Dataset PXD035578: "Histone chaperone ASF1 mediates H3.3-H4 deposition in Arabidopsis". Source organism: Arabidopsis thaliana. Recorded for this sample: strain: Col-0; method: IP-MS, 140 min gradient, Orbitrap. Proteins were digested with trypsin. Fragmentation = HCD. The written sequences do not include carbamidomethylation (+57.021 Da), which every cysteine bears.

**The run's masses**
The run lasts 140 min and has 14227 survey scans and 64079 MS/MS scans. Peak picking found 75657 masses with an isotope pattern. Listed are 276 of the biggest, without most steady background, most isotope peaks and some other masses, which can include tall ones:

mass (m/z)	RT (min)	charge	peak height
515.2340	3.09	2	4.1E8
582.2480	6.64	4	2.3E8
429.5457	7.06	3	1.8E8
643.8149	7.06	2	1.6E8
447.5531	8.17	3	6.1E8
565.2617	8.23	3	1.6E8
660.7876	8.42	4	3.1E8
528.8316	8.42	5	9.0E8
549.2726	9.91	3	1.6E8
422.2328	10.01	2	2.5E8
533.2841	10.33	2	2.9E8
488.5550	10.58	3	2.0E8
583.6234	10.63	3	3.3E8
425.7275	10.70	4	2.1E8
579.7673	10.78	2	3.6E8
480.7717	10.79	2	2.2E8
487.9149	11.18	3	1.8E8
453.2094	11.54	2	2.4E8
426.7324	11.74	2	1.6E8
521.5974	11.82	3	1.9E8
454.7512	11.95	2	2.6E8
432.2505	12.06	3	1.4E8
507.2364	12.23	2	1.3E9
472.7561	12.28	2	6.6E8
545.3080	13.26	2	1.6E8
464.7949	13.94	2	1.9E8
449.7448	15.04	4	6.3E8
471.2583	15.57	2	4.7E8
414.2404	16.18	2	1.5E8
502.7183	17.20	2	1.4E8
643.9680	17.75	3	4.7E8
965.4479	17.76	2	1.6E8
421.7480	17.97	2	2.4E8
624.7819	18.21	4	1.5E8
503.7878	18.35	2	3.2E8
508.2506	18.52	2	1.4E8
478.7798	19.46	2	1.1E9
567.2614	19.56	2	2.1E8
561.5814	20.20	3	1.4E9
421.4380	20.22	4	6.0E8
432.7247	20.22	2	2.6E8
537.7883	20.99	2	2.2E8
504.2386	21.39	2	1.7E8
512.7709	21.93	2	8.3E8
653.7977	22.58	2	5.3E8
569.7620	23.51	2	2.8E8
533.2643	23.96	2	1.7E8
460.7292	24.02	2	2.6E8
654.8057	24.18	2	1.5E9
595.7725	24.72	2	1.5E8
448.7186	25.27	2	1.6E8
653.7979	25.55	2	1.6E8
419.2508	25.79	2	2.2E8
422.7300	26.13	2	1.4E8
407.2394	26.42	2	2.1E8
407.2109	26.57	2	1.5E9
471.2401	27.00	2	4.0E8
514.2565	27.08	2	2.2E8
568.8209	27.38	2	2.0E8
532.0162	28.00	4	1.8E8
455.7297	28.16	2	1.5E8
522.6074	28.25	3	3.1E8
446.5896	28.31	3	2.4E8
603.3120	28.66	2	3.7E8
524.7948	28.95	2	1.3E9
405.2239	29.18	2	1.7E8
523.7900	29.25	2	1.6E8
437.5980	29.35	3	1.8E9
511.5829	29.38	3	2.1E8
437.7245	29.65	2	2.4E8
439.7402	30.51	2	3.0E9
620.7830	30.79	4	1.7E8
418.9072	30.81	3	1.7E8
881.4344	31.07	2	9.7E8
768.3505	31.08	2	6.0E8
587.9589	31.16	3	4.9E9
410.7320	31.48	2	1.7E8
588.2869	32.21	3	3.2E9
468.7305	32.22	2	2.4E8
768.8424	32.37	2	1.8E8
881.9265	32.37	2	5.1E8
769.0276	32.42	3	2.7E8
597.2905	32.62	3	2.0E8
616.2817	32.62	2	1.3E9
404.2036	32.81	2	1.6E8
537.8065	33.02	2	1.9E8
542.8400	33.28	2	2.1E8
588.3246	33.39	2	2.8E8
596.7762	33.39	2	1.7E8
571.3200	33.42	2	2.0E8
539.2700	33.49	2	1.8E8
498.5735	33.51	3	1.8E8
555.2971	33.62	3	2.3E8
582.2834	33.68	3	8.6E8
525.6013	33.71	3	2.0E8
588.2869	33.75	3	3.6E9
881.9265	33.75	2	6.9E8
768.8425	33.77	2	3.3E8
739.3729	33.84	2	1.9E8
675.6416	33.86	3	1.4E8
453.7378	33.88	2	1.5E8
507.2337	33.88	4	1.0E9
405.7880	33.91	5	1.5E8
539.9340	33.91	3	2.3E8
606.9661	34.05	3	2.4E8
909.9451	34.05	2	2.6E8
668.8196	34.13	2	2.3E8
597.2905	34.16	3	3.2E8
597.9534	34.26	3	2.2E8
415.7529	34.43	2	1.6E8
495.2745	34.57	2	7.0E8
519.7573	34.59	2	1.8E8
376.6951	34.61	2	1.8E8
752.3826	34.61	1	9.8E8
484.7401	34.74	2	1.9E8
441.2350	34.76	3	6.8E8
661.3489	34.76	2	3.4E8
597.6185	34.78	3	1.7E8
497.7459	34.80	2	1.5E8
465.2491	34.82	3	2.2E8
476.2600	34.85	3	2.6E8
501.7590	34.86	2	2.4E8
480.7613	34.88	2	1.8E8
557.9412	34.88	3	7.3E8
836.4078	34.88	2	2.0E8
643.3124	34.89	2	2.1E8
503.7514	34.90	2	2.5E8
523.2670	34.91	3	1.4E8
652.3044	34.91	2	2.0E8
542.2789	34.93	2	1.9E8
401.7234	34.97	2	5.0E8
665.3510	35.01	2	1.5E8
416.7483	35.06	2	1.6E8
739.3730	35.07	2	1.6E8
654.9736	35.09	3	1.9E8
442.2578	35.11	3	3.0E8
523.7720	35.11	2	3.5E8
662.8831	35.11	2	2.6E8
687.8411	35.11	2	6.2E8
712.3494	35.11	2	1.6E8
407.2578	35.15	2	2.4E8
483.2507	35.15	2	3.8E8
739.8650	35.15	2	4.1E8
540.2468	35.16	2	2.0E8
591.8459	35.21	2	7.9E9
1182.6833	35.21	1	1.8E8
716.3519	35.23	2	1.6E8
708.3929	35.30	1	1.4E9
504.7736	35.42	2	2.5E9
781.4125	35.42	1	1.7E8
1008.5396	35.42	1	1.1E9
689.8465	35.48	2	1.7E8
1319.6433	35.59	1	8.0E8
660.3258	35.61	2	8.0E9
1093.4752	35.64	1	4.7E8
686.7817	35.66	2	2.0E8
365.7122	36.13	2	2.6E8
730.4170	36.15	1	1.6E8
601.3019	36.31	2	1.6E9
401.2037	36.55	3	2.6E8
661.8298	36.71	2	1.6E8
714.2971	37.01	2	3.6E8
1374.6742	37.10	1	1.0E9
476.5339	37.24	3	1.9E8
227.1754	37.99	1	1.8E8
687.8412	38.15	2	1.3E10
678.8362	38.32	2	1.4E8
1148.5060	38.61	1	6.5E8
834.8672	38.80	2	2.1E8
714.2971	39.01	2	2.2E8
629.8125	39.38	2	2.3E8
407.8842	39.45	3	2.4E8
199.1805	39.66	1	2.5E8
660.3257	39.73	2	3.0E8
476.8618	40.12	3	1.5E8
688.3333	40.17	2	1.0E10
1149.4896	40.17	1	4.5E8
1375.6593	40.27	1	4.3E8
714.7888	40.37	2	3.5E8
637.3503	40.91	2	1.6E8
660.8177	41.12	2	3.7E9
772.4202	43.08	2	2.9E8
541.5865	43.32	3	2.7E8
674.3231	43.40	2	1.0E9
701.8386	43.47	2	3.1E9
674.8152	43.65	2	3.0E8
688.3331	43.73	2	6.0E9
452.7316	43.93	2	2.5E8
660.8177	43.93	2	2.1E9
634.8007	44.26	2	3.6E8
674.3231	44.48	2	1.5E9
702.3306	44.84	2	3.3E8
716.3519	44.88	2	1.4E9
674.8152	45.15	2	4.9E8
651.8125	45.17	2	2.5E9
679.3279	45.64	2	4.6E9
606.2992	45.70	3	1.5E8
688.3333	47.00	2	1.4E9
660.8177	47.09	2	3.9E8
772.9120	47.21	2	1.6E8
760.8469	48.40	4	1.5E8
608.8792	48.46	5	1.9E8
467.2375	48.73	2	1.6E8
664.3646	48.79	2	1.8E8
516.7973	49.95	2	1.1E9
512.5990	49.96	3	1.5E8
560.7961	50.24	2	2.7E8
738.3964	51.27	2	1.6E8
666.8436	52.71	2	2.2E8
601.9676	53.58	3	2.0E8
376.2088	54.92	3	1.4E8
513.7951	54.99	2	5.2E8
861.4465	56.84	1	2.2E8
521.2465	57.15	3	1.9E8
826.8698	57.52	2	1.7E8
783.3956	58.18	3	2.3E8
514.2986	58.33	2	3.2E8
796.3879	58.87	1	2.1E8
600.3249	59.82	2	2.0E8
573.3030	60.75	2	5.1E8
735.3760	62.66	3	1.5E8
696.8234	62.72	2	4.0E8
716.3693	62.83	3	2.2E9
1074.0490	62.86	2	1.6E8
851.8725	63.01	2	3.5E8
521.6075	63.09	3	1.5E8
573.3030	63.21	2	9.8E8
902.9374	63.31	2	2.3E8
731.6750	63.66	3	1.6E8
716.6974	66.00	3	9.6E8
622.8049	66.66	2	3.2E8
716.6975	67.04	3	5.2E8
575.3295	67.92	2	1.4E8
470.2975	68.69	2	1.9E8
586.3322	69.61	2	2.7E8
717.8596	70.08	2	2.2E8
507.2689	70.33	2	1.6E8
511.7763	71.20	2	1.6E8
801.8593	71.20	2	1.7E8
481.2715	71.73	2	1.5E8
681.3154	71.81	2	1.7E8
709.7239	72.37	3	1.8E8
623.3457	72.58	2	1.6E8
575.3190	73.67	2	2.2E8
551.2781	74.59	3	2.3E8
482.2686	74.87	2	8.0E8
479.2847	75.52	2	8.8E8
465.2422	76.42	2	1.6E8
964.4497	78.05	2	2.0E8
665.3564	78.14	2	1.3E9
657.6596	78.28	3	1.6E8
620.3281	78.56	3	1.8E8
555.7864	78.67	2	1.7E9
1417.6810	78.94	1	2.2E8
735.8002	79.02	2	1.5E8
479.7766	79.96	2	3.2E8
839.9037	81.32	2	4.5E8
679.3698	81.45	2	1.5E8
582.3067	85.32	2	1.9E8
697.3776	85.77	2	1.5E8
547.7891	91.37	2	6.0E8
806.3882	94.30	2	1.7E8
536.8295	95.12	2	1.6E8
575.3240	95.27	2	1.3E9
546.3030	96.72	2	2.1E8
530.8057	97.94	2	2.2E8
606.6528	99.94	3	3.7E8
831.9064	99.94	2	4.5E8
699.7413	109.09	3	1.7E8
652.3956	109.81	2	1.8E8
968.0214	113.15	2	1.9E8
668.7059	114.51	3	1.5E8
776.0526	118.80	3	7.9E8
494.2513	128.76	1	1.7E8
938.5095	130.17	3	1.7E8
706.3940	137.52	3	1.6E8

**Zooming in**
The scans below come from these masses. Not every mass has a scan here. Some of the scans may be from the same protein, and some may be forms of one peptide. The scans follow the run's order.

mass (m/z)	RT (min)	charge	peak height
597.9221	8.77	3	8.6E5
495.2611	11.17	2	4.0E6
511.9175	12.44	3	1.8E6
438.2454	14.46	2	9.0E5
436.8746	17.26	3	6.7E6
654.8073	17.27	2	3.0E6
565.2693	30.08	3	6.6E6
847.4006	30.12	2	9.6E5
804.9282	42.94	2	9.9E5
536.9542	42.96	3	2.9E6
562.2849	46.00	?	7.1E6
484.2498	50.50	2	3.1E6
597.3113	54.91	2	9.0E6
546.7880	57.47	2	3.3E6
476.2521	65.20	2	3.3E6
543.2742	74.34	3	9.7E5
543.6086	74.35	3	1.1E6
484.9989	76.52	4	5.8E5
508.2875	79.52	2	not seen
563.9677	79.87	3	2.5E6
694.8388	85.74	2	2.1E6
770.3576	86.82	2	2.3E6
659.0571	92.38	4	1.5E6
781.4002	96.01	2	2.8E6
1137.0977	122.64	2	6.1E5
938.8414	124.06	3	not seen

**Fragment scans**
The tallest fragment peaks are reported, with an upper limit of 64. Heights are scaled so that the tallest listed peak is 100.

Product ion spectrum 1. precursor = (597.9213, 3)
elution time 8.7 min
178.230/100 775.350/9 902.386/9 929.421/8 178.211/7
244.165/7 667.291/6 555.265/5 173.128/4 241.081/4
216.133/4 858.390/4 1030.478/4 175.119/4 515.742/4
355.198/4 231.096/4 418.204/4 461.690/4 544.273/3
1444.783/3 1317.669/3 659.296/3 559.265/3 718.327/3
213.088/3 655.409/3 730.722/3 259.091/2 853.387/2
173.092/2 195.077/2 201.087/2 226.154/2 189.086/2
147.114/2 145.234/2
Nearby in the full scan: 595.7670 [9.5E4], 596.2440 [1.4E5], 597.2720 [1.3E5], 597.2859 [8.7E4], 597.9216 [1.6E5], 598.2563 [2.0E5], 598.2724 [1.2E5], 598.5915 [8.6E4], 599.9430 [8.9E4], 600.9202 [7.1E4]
Labelled peaks: 902.386 is y9; 244.165 is y2; 667.291 is y13^2; 241.081 is b2-18; 1030.478 is y10; 515.742 is y10^2; 355.198 is y3-18; 231.096 is a2; 544.273 is y5; 659.296 is y6; 559.265 is y11^2; 259.091 is b2; 226.154 is y2-18; 147.114 is y1
Shortlist:
#1 EEAESESKGDADGNEPK - 0.99

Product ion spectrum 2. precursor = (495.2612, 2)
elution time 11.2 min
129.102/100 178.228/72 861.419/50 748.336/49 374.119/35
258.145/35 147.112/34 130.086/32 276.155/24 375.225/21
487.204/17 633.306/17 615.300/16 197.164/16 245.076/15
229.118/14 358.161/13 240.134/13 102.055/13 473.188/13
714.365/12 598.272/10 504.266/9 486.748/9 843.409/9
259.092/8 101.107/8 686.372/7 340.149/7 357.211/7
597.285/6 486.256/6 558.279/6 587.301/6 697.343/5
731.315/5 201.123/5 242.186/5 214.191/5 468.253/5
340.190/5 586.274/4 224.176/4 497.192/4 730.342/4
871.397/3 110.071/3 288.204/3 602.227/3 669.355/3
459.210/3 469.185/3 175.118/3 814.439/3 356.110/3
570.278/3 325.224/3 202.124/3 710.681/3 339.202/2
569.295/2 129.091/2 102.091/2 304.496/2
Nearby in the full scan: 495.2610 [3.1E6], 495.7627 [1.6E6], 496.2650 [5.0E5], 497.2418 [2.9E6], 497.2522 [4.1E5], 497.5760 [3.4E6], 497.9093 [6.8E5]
Labelled peaks: 129.102 is y1-18; 861.419 is y7; 748.336 is y6; 374.119 is internal DEE; 258.145 is y2-18; 147.112 is y1; 130.086 is y1-17; 276.155 is y2; 375.225 is y3; 487.204 is internal LDEE; 633.306 is y5; 615.300 is b5; 245.076 is internal DE; 229.118 is internal LD; 358.161 is internal LDE; 102.055 is imm(E); 473.188 is internal DEEV; 714.365 is b6; 598.272 is b5-17; 504.266 is y4; 486.748 is precursor-17^2; 843.409 is b7; 259.092 is internal EE; 101.107 is a1; 686.372 is a6; 340.149 is internal LDE-18; 357.211 is b3; 597.285 is b5-18; 486.256 is b4; 587.301 is a5; 697.343 is b6-17; 731.315 is y6-17; 201.123 is internal LD-28; 242.186 is b2; 214.191 is a2; 340.190 is b3-17; 224.176 is b2-18; 356.110 is internal DEE-18; 339.202 is b3-18
Shortlist:
#1 KLDEEVEK - 0.99

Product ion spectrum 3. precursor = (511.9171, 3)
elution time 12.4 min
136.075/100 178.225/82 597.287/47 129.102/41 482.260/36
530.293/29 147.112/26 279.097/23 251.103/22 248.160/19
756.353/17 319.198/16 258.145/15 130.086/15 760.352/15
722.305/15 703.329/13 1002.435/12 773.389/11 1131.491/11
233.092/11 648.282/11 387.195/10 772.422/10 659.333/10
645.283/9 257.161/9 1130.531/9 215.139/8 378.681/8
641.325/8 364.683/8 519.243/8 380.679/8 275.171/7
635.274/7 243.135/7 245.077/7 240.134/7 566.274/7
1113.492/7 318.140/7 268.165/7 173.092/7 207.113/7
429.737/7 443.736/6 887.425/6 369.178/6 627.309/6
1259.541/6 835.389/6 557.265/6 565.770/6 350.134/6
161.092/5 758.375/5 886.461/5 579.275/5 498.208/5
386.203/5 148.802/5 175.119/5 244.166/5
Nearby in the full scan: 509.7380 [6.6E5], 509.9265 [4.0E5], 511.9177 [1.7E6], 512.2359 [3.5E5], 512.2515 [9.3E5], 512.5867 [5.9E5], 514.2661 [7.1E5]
Labelled peaks: 129.102 is y1-18; 147.112 is y1; 756.353 is b6-17; 258.145 is y2-17; 130.086 is y1-17; 703.329 is y11^2; 1002.435 is y8-17; 773.389 is b6; 648.282 is y5; 387.195 is b6^2; 257.161 is y2-18; 1130.531 is b9; 378.681 is b6-17^2; 519.243 is y4; 275.171 is y2; 566.274 is b9^2+i; 1113.492 is b9-17; 443.736 is b7^2; 627.309 is b5-17; 557.265 is b9-17^2; 565.770 is b9^2; 886.461 is b7; 386.203 is y3-18
Shortlist:
#1 KTREEELEDEQK - 0.99

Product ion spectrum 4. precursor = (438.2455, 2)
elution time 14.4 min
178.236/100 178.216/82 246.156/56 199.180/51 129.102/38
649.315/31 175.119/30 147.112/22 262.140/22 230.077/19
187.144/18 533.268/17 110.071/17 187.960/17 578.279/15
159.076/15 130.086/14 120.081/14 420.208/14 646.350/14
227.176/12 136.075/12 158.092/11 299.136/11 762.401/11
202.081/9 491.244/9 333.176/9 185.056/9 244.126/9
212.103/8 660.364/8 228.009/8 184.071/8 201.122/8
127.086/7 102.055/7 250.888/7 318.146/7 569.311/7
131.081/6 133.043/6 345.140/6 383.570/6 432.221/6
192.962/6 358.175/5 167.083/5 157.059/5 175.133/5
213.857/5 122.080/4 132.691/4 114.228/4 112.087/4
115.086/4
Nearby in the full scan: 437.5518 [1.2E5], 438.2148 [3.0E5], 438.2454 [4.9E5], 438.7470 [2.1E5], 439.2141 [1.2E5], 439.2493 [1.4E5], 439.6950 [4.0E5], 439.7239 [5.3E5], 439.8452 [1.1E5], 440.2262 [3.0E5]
Labelled peaks: 199.180 is a2; 129.102 is y1-18; 649.315 is y7; 147.112 is y1; 262.140 is y2; 578.279 is y6; 130.086 is y1-17; 420.208 is y4; 227.176 is b2; 762.401 is y8; 491.244 is y5; 333.176 is y3; 244.126 is y2-18; 345.140 is internal ASAD
Shortlist:
#1 ILASASADK - 0.70
#2 LLASASADK - 0.30
The sequence fits with Ile and with Leu.

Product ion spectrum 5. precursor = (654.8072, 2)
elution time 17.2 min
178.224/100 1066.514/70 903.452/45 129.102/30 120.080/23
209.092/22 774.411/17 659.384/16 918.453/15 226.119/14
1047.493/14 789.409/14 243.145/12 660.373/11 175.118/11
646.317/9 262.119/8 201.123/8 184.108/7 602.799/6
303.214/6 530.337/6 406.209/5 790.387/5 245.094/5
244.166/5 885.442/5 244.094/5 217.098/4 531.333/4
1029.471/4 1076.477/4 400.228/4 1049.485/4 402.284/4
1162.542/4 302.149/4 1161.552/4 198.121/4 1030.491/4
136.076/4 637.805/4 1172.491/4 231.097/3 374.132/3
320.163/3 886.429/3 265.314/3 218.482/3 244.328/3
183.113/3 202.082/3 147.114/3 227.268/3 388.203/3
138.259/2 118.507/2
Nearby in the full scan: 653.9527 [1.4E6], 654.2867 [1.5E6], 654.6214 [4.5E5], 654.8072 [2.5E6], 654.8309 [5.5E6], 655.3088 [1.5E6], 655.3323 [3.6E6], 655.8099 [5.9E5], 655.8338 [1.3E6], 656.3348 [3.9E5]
Labelled peaks: 129.102 is y1-18; 120.080 is imm(F); 918.453 is y7; 1047.493 is y8; 789.409 is y6; 660.373 is y5; 262.119 is b2; 303.214 is y2; 245.094 is b2-17; 531.333 is y4; 1029.471 is y8-18; 402.284 is y3; 1161.552 is y9; 374.132 is b3-17; 147.114 is y1
Shortlist:
#1 FNEEEEEVRK - 0.99
Probably mixed in: NKYEDEINKR, charge 2, m/z 654.83; its peaks: 175.118 is y1; 243.145 is b2; 406.209 is b3; 659.384 is y5; 774.411 is y6; 903.452 is y7; 1066.514 is y8

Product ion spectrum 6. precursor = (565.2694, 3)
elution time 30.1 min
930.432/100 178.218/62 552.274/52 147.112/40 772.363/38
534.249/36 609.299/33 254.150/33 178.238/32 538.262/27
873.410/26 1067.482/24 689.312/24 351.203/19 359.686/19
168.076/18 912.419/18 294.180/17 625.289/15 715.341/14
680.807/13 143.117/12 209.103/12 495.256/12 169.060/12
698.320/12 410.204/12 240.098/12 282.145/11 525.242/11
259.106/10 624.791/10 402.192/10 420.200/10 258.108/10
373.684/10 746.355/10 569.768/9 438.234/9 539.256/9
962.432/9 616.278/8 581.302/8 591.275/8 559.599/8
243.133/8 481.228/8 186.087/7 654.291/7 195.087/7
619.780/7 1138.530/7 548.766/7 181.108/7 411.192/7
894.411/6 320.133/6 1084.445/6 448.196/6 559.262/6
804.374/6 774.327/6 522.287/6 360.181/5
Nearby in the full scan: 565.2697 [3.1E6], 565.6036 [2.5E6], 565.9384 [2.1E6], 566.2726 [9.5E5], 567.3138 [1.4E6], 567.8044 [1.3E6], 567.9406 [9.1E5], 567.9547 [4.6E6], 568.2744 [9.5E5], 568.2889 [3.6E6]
Labelled peaks: 930.432 is y10; 552.274 is y6; 147.112 is y1; 772.363 is y8; 534.249 is y11^2; 609.299 is b6-18; 538.262 is b5-18; 873.410 is y9; 1067.482 is y11; 689.312 is y14-18^2; 351.203 is y3; 168.076 is b2-18; 912.419 is y10-18; 294.180 is y2; 625.289 is y13-17^2; 715.341 is y7; 209.103 is internal AH; 495.256 is y5; 169.060 is b2-17; 698.320 is y14^2; 410.204 is b4-18; 240.098 is internal EQ-18; 282.145 is b3-17; 525.242 is y11-18^2; 259.106 is internal GGSG; 624.791 is y13-18^2; 402.192 is b8-18^2; 258.108 is internal EQ; 373.684 is b7-18^2; 746.355 is b7-18; 569.768 is y12^2; 438.234 is y4; 962.432 is b10-17; 591.275 is b12-18^2; 559.599 is precursor-17^3; 243.133 is internal IE; 481.228 is b10-18^2; 186.087 is b2; 195.087 is internal HG; 619.780 is b13-18^2; 1138.530 is y12; 181.108 is internal AH-28; 559.262 is precursor-18^3
Shortlist:
#1 QGIEQAHGTGYGGSGFK - 0.99

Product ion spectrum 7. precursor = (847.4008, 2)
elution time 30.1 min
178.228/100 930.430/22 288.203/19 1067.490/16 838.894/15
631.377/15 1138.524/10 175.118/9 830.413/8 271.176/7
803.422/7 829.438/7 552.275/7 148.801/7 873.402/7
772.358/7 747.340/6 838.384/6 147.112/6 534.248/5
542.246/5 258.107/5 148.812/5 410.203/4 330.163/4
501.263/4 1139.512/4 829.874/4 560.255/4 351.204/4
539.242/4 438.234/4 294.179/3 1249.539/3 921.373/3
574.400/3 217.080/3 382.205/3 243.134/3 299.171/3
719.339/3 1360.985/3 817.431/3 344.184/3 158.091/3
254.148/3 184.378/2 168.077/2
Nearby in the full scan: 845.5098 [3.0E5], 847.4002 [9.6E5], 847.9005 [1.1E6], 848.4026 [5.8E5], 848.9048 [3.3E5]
Same neutral mass as scan 6, in a different charge state and at about the same time. Recurring here: scan 6's y4, y6, y8, y9, y10, y11, y11^2 and y12.
Labelled peaks: 930.430 is y10; 1067.490 is y11; 838.894 is precursor-17^2; 1138.524 is y12; 271.176 is a3; 552.275 is y6; 873.402 is y9; 772.358 is y8; 747.340 is b7-17; 838.384 is precursor-18^2; 147.112 is y1; 534.248 is y11^2; 410.203 is b4-18; 351.204 is y3; 539.242 is b5-17; 438.234 is y4; 294.179 is y2; 299.171 is b3; 158.091 is a2; 168.077 is b2-18
Shortlist:
#1 QGIEQAHGTGYGGSGFK - 0.99

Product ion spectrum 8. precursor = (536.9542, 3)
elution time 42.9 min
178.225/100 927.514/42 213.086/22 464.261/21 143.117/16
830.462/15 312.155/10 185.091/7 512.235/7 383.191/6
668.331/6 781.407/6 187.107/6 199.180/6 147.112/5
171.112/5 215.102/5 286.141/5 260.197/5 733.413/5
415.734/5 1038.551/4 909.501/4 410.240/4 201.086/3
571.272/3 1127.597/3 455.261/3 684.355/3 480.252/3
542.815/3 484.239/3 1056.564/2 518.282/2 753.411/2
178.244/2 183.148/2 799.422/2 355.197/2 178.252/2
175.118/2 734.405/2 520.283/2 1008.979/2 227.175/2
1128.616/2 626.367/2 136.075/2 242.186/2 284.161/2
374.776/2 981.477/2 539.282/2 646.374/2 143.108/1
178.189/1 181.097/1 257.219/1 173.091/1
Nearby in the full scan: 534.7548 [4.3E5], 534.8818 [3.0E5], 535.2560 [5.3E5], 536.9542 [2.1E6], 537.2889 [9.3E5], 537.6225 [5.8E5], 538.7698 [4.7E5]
Labelled peaks: 927.514 is y8; 464.261 is y8^2; 143.117 is a2; 830.462 is y7; 312.155 is internal VPD; 512.235 is internal PDVAE; 383.191 is b4; 147.112 is y1; 171.112 is b2; 286.141 is internal DVA; 260.197 is y2; 733.413 is y6; 415.734 is y7^2; 1038.551 is y9-18; 909.501 is y8-18; 410.240 is internal PPSK; 571.272 is internal PSKEE; 1127.597 is y10; 455.261 is y8-18^2; 684.355 is internal PSKEEL; 480.252 is y13^3; 1056.564 is y9; 518.282 is y4; 355.197 is a4; 242.186 is y2-18; 539.282 is internal PPSKE; 646.374 is y5
Shortlist:
#1 AVPDVAEPPSKEELK - 0.99

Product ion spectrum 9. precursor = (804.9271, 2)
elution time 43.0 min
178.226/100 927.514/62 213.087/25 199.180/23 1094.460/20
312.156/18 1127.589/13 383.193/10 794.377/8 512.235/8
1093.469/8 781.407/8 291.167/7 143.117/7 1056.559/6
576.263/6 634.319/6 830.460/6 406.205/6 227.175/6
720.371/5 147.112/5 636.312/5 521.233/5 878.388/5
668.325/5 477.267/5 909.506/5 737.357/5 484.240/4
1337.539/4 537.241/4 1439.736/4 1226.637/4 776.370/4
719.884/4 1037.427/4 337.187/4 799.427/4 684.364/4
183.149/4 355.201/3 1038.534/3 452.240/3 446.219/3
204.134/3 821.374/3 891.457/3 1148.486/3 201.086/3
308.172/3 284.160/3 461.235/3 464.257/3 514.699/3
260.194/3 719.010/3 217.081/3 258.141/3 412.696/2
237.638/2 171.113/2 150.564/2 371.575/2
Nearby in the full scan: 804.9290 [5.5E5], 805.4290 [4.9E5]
Same neutral mass as scan 8, in a different charge state and at about the same time. Recurring here: that scan's b4, y1, y2, y7, y8, y8^2, y9 and y10.
Labelled peaks: 927.514 is y8; 312.156 is internal VPD; 1127.589 is y10; 383.193 is b4; 512.235 is internal PDVAE; 143.117 is a2; 1056.559 is y9; 830.460 is y7; 147.112 is y1; 668.325 is internal PPSKEE; 909.506 is y8-18; 719.884 is y13^2; 1038.534 is y9-18; 464.257 is y8^2; 260.194 is y2; 171.113 is b2
Shortlist:
#1 AVPDVAEPPSKEELK - 0.99

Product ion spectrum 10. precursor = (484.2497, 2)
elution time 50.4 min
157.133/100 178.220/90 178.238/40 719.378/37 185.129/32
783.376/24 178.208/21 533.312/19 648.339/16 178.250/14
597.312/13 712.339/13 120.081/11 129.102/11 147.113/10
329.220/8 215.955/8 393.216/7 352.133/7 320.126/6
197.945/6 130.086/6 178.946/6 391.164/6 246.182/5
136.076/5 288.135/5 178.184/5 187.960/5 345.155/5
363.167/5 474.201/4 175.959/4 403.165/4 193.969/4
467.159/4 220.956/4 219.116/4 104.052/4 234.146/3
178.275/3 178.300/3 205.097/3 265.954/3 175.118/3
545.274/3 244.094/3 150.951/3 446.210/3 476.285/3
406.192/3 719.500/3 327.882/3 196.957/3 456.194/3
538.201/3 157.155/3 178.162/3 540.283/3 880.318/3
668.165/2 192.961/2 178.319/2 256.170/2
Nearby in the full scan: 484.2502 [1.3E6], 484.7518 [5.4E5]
Labelled peaks: 157.133 is a2; 719.378 is y7-64; 185.129 is b2; 783.376 is y7; 533.312 is y5-64; 648.339 is y6-64; 597.312 is y5; 712.339 is y6; 120.081 is imm(F); 129.102 is y1-18; 147.113 is y1; 329.220 is y3-64; 393.216 is y3; 352.133 is internal GFM[Oxidation]; 320.126 is internal DGF; 130.086 is y1-17; 391.164 is internal ADGF; 246.182 is y2; 467.159 is internal DGFM[Oxidation]; 104.052 is imm(M); 244.094 is internal ADG; 476.285 is y4-64; 540.283 is y4; 256.170 is b3
Shortlist:
#1 ALADGFM[Oxidation]VK - 0.99

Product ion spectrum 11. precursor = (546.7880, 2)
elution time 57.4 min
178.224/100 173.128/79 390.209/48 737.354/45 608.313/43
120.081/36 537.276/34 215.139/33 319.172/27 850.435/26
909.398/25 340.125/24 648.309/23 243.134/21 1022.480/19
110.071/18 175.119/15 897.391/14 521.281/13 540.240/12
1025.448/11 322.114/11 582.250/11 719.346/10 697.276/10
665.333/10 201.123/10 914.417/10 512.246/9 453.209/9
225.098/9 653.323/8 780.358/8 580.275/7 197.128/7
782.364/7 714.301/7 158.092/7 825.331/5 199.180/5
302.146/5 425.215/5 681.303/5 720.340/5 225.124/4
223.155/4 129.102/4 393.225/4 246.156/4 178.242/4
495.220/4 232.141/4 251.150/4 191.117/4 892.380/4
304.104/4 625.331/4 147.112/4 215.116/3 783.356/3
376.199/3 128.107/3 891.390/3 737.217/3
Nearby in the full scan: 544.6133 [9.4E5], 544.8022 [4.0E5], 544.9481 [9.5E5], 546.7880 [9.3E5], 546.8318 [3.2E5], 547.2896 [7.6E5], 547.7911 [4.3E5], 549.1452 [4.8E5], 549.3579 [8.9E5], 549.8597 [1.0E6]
Labelled peaks: 737.354 is y7; 608.313 is y6; 120.081 is imm(F); 215.139 is a2; 850.435 is y8; 243.134 is b2; 175.119 is y1; 521.281 is y5; 719.346 is y7-18; 158.092 is y1-17; 225.124 is b2-18; 393.225 is y3; 246.156 is y2; 376.199 is y3-17
Shortlist:
#1 ELIESGAFAR - 0.99

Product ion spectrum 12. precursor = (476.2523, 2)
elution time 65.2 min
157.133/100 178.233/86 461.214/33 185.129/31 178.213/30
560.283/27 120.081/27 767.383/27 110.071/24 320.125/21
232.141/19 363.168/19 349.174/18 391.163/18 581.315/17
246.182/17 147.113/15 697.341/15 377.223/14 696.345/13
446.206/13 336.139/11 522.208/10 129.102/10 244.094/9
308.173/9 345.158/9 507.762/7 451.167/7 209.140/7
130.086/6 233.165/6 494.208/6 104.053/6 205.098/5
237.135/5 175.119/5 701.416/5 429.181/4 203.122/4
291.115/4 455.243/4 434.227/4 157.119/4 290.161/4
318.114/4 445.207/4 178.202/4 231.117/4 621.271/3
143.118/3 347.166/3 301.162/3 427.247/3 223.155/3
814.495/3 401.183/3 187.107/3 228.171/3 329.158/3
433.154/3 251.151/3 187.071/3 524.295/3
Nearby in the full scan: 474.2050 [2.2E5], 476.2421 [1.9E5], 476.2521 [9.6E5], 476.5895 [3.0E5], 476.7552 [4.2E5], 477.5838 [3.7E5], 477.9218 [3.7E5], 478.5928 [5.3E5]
Relative to scan 10, the neutral mass is about 15.99 Da lighter. Recurring here: that scan's b2, y1 and y2. Shifted by that mass: scan 10's y3 to 377.223, y4 to 524.295, y5 to 581.315, y6 to 696.345, y7 to 767.383.
Labelled peaks: 157.133 is a2; 185.129 is b2; 120.081 is imm(F); 767.383 is y7; 320.125 is internal DGF; 391.163 is internal ADGF; 581.315 is y5; 246.182 is y2; 147.113 is y1; 377.223 is y3; 696.345 is y6; 336.139 is internal GFM; 129.102 is y1-18; 244.094 is internal ADG; 451.167 is internal DGFM; 130.086 is y1-17; 104.053 is imm(M); 228.171 is a3; 524.295 is y4
Shortlist:
#1 ALADGFMVK - 0.99

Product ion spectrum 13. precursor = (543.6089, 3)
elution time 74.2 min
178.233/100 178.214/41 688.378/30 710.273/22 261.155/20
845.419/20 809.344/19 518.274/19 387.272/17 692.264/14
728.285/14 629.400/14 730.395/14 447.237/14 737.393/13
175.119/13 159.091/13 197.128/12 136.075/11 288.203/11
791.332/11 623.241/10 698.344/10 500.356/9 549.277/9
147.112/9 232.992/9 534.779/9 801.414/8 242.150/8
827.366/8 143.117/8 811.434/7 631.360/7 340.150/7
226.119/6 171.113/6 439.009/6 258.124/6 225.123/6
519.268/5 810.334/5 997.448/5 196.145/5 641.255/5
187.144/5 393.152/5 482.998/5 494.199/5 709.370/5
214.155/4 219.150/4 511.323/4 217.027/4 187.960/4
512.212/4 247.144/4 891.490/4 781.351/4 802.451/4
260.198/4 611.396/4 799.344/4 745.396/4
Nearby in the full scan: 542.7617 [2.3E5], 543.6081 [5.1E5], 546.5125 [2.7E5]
Labelled peaks: 688.378 is y6; 710.273 is b7-18; 261.155 is y2; 809.344 is b8-18; 518.274 is y4; 728.285 is b7; 447.237 is y3; 159.091 is imm(W); 623.241 is b6-18; 147.112 is y1; 242.150 is internal GLA; 827.366 is b8; 631.360 is y5; 997.448 is b10; 641.255 is b6; 393.152 is b4-18; 494.199 is b5-18; 512.212 is b5
Shortlist:
#1 EGSHTESVLGLAWNK with an M+1 precursor - 0.99

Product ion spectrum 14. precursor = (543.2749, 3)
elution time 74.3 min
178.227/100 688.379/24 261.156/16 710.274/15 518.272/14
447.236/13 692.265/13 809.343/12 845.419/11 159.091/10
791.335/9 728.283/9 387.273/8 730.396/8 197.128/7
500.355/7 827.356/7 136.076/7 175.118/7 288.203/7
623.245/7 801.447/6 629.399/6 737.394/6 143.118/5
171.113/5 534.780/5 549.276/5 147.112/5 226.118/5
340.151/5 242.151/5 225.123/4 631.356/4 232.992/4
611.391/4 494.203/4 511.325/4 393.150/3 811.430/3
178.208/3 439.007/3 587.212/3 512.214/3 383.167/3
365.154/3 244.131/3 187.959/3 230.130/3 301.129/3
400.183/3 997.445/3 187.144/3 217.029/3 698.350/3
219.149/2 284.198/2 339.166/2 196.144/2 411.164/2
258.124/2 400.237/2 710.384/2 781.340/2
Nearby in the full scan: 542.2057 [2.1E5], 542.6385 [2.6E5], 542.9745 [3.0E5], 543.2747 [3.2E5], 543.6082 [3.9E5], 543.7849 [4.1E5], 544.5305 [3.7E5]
Labelled peaks: 688.379 is y6; 261.156 is y2; 710.274 is b7-18; 518.272 is y4; 447.236 is y3; 809.343 is b8-18; 159.091 is imm(W); 728.283 is b7; 827.356 is b8; 623.245 is b6-18; 147.112 is y1; 242.151 is internal GLA; 631.356 is y5; 494.203 is b5-18; 393.150 is b4-18; 512.214 is b5; 383.167 is a4; 244.131 is y2-17; 997.445 is b10; 284.198 is internal LGL; 411.164 is b4
Shortlist:
#1 EGSHTESVLGLAWNK - 0.99

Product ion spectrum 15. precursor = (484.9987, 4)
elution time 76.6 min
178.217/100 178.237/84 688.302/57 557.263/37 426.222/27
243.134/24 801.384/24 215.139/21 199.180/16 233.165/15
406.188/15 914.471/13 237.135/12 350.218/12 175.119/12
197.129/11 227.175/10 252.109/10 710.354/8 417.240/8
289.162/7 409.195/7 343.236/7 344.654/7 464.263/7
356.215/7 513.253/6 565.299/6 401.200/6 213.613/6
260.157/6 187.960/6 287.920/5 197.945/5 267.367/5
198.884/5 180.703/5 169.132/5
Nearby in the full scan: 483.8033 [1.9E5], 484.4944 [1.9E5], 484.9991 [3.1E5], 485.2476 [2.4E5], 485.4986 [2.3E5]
Labelled peaks: 688.302 is y5; 557.263 is y4; 426.222 is y3; 801.384 is y6; 914.471 is y7; 350.218 is b3; 175.119 is y1; 289.162 is y2; 409.195 is y3-17; 344.654 is y5^2; 464.263 is b4; 513.253 is y8-18^2; 401.200 is y6^2; 213.613 is y3^2
Shortlist:
#1 IVHNTSELELLMMHNR - 0.99

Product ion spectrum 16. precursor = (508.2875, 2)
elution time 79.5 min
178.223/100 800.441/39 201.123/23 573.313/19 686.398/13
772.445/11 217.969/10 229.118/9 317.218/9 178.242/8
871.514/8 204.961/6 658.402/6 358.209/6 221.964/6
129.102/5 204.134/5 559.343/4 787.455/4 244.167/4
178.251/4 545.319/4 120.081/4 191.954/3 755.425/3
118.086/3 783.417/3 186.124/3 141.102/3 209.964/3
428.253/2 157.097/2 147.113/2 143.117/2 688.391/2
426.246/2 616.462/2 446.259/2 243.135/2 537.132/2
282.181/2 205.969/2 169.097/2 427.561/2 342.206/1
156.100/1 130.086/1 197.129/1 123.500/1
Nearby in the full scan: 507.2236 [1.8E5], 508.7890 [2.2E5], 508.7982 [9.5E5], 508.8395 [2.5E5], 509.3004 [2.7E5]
Labelled peaks: 201.123 is a2; 229.118 is b2; 317.218 is y3; 129.102 is y1-18; 559.343 is y5; 787.455 is y7; 428.253 is y4-18; 147.113 is y1; 446.259 is y4; 130.086 is y1-17
Shortlist:
#1 DLDLLEGLK - 0.95

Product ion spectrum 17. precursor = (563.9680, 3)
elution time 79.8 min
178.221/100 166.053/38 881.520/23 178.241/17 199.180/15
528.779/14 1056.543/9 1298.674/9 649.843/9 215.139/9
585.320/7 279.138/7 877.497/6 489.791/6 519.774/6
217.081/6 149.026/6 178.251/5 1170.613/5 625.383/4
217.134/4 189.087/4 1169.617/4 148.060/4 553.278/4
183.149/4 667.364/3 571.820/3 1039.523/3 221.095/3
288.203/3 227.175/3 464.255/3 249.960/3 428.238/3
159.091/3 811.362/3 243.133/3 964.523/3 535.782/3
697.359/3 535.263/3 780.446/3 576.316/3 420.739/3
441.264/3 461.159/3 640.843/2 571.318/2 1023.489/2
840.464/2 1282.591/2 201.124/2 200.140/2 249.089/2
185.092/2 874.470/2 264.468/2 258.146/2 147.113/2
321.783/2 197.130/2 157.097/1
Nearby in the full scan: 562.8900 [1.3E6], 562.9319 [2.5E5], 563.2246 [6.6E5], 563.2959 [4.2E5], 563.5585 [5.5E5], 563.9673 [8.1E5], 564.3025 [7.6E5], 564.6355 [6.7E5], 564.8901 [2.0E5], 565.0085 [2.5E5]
Labelled peaks: 166.053 is y1; 528.779 is b9^2; 1056.543 is b9; 1298.674 is b11; 649.843 is b11^2; 215.139 is y2-64; 585.320 is b10^2; 279.138 is y2; 519.774 is b9-18^2; 1170.613 is b10+i; 625.383 is b5; 1169.617 is b10; 1039.523 is b9-17; 464.255 is b8^2; 576.316 is b10-18^2; 420.739 is b7^2; 640.843 is b11-18^2; 840.464 is b7
Shortlist:
#1 KFIVHNTSELELLM[Oxidation] - 0.99

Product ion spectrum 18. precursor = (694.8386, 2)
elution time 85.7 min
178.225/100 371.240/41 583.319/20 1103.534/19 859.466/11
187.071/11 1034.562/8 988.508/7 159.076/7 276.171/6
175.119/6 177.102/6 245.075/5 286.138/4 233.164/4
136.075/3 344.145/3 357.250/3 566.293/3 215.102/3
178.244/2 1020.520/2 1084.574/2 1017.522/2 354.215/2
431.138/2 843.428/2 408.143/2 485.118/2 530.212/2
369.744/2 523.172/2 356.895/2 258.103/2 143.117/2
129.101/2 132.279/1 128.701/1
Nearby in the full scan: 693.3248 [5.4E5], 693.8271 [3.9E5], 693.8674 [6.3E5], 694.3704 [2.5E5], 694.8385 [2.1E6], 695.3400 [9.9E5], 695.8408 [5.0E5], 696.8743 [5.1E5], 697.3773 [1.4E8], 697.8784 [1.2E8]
Labelled peaks: 371.240 is y3; 583.319 is y5; 1103.534 is y9; 859.466 is y7; 187.071 is b2; 988.508 is y8; 159.076 is a2; 175.119 is y1; 245.075 is internal DE; 286.138 is b3; 136.075 is imm(Y); 344.145 is internal VDE; 566.293 is y5-17; 215.102 is internal VD; 354.215 is y3-17; 408.143 is internal DEY; 530.212 is b5
Shortlist:
#1 DAVDEYIPDPVR - 0.99

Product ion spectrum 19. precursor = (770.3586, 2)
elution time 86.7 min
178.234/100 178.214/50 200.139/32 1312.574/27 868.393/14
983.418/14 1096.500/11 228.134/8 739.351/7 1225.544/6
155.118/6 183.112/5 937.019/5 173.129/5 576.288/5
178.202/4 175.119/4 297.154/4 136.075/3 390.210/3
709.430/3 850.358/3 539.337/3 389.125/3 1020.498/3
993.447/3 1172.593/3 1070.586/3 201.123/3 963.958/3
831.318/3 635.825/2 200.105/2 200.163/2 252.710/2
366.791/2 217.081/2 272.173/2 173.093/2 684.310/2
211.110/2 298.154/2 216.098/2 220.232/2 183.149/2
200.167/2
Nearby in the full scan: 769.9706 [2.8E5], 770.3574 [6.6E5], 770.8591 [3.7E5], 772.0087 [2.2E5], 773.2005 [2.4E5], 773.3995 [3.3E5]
Labelled peaks: 200.139 is a2; 1312.574 is y10; 868.393 is y6; 983.418 is y7; 1096.500 is y8; 228.134 is b2; 739.351 is y5; 1225.544 is y9; 576.288 is y4; 175.119 is y1; 297.154 is b3-18; 136.075 is imm(Y); 390.210 is y3; 211.110 is b2-17
Shortlist:
#1 NISELDEYWSQR - 0.99

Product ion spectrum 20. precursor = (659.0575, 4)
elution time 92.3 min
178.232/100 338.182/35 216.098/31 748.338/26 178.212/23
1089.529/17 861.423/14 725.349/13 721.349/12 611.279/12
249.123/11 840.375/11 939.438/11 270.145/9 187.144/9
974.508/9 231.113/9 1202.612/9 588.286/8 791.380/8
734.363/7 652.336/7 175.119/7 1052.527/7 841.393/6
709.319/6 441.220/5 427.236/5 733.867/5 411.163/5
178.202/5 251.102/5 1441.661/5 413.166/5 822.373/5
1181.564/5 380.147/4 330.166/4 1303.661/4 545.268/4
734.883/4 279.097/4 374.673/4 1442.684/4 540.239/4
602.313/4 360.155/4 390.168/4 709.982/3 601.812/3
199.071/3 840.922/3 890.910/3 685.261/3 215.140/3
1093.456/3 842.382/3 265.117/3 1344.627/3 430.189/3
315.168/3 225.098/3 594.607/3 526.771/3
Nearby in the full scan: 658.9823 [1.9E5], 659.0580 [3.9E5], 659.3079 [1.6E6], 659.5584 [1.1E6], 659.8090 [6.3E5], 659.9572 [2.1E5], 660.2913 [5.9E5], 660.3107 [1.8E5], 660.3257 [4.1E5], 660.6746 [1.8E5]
Labelled peaks: 725.349 is y5; 721.349 is y11^2; 249.123 is a2; 840.375 is y6; 939.438 is y7; 588.286 is y4; 175.119 is y1; 1052.527 is y8; 441.220 is y3; 1441.661 is y11; 822.373 is y13^2; 1181.564 is y9; 360.155 is b3-18; 890.910 is y14^2; 1344.627 is y10; 526.771 is y8^2
Shortlist:
#1 EFTLQAYHSDPYEIVDHFHER - 0.99

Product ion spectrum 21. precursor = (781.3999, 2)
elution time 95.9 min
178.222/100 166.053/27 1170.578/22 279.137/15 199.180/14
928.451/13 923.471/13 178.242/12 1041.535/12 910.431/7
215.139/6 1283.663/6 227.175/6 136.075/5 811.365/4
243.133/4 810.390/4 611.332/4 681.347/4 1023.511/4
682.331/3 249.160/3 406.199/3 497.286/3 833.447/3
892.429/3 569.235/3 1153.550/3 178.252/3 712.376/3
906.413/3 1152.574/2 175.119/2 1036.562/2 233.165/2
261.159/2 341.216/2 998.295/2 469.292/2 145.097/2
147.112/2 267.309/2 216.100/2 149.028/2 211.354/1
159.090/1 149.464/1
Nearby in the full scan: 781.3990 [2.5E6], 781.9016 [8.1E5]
Against scan 17, this peptide measures about 128.10 Da lighter. Shared peaks include scan 17's y1 and y2. Moved by the same mass: that scan's b5 to 497.286 (b4 here), b7 to 712.376 (b6 here), b9 to 928.451 (b8 here), b10 to 1041.535 (b9 here), b11 to 1170.578 (b10 here).
Labelled peaks: 166.053 is y1; 1170.578 is b10; 279.137 is y2; 928.451 is b8; 1041.535 is b9; 215.139 is y2-64; 1283.663 is b11; 611.332 is b5; 497.286 is b4; 1153.550 is b10-17; 712.376 is b6; 1152.574 is b10-18; 233.165 is a2; 261.159 is b2; 469.292 is a4
Shortlist:
#1 FIVHNTSELELLM[Oxidation] - 0.99

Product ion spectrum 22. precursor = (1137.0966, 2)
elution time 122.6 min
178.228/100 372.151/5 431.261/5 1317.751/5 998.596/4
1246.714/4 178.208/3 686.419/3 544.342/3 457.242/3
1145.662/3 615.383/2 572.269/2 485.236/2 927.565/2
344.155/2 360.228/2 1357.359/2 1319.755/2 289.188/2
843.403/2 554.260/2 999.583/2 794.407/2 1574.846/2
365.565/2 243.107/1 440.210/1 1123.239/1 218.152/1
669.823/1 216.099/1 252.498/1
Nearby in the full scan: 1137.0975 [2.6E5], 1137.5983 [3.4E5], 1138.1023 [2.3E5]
Labelled peaks: 372.151 is b5; 431.261 is y5; 1317.751 is y14; 998.596 is y11; 1246.714 is y13; 686.419 is y8; 544.342 is y6; 457.242 is a6; 1145.662 is y12; 615.383 is y7; 572.269 is b7; 485.236 is b6; 927.565 is y10; 344.155 is a5; 360.228 is y4; 289.188 is y3; 554.260 is b7-18; 243.107 is b4; 218.152 is y2
Shortlist:
#1 AGGGEISQQQATFAQIAAIAAAAK - 0.99

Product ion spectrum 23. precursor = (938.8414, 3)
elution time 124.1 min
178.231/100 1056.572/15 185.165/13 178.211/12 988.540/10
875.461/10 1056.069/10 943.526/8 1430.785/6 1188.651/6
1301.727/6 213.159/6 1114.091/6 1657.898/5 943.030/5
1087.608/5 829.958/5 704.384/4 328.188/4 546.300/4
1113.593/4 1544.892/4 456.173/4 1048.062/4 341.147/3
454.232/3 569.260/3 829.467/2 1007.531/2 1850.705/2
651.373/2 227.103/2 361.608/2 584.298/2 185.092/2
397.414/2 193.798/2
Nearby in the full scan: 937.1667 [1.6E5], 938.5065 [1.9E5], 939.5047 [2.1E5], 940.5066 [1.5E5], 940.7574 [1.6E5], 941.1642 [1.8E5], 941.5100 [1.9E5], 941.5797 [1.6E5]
Labelled peaks: no ion series assigned
Shortlist: unidentified

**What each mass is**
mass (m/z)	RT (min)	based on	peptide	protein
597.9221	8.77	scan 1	EEAESESKGDADGNEPK	RH42
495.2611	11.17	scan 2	KLDEEVEK	RH42
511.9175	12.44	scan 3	KTREEELEDEQK	RH42
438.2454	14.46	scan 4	ILASASADK (I or L uncertain)	Uncharacterized protein (A0A178UW65)
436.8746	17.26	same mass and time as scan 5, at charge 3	FNEEEEEVRK	RH42
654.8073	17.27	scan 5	FNEEEEEVRK	RH42
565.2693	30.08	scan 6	QGIEQAHGTGYGGSGFK	RH42 (or a close relative)
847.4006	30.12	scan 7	QGIEQAHGTGYGGSGFK	RH42 (or a close relative)
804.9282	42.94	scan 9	AVPDVAEPPSKEELK	Uncharacterized protein (A0A178UW65)
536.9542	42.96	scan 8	AVPDVAEPPSKEELK	Uncharacterized protein (A0A178UW65)
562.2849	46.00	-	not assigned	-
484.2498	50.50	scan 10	ALADGFM[Oxidation]VK	RH42
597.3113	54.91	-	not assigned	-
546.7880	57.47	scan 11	ELIESGAFAR	Uncharacterized protein (A0A178UW65)
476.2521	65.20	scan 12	ALADGFMVK	RH42
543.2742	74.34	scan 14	EGSHTESVLGLAWNK	Uncharacterized protein (A0A178UW65)
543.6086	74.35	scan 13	EGSHTESVLGLAWNK with an M+1 precursor	Uncharacterized protein (A0A178UW65)
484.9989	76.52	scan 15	IVHNTSELELLMMHNR	RPL32B
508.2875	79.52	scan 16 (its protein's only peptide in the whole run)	DLDLLEGLK	Non-LTR retroelement reverse transcriptase-like protein (Q9LJP6) (rests on one peptide)
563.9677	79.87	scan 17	KFIVHNTSELELLM[Oxidation]	RPL32B
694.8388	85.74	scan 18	DAVDEYIPDPVR	TUFA
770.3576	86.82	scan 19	NISELDEYWSQR	At5g15110
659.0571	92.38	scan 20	EFTLQAYHSDPYEIVDHFHER	At5g15110
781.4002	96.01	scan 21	FIVHNTSELELLM[Oxidation]	RPL32B
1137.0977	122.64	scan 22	AGGGEISQQQATFAQIAAIAAAAK	RH42
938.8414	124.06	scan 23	not assigned	-

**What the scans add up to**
- Scans 1, 2, 3, 5, 6, 7, 10, 12 and 22: 7 peptides of DEAD-box ATP-dependent RNA helicase 42 (RH42, Q8H0U8). These scans cover residues 262-281, 297-313, 908-916, 919-945 and 974-997 of its 1166 residues. 1 of the peptides could also come from a close relative.
- Scans 4, 8, 9, 11, 13 and 14: 4 peptides of Uncharacterized protein (AXX17_At4g22230, A0A178UW65). These scans cover residues 15-39, 261-275 and 280-288 of its 494 residues.
- Scans 15, 17 and 21: 3 peptides of Large ribosomal subunit protein eL32y (RPL32B, Q9FHG2). These scans cover residues 74-91 of its 133 residues.
- Scans 19 and 20: 2 peptides of Probable pectate lyase 19 (At5g15110, Q9LFP5). These scans cover residues 25-36 and 42-62 of its 472 residues.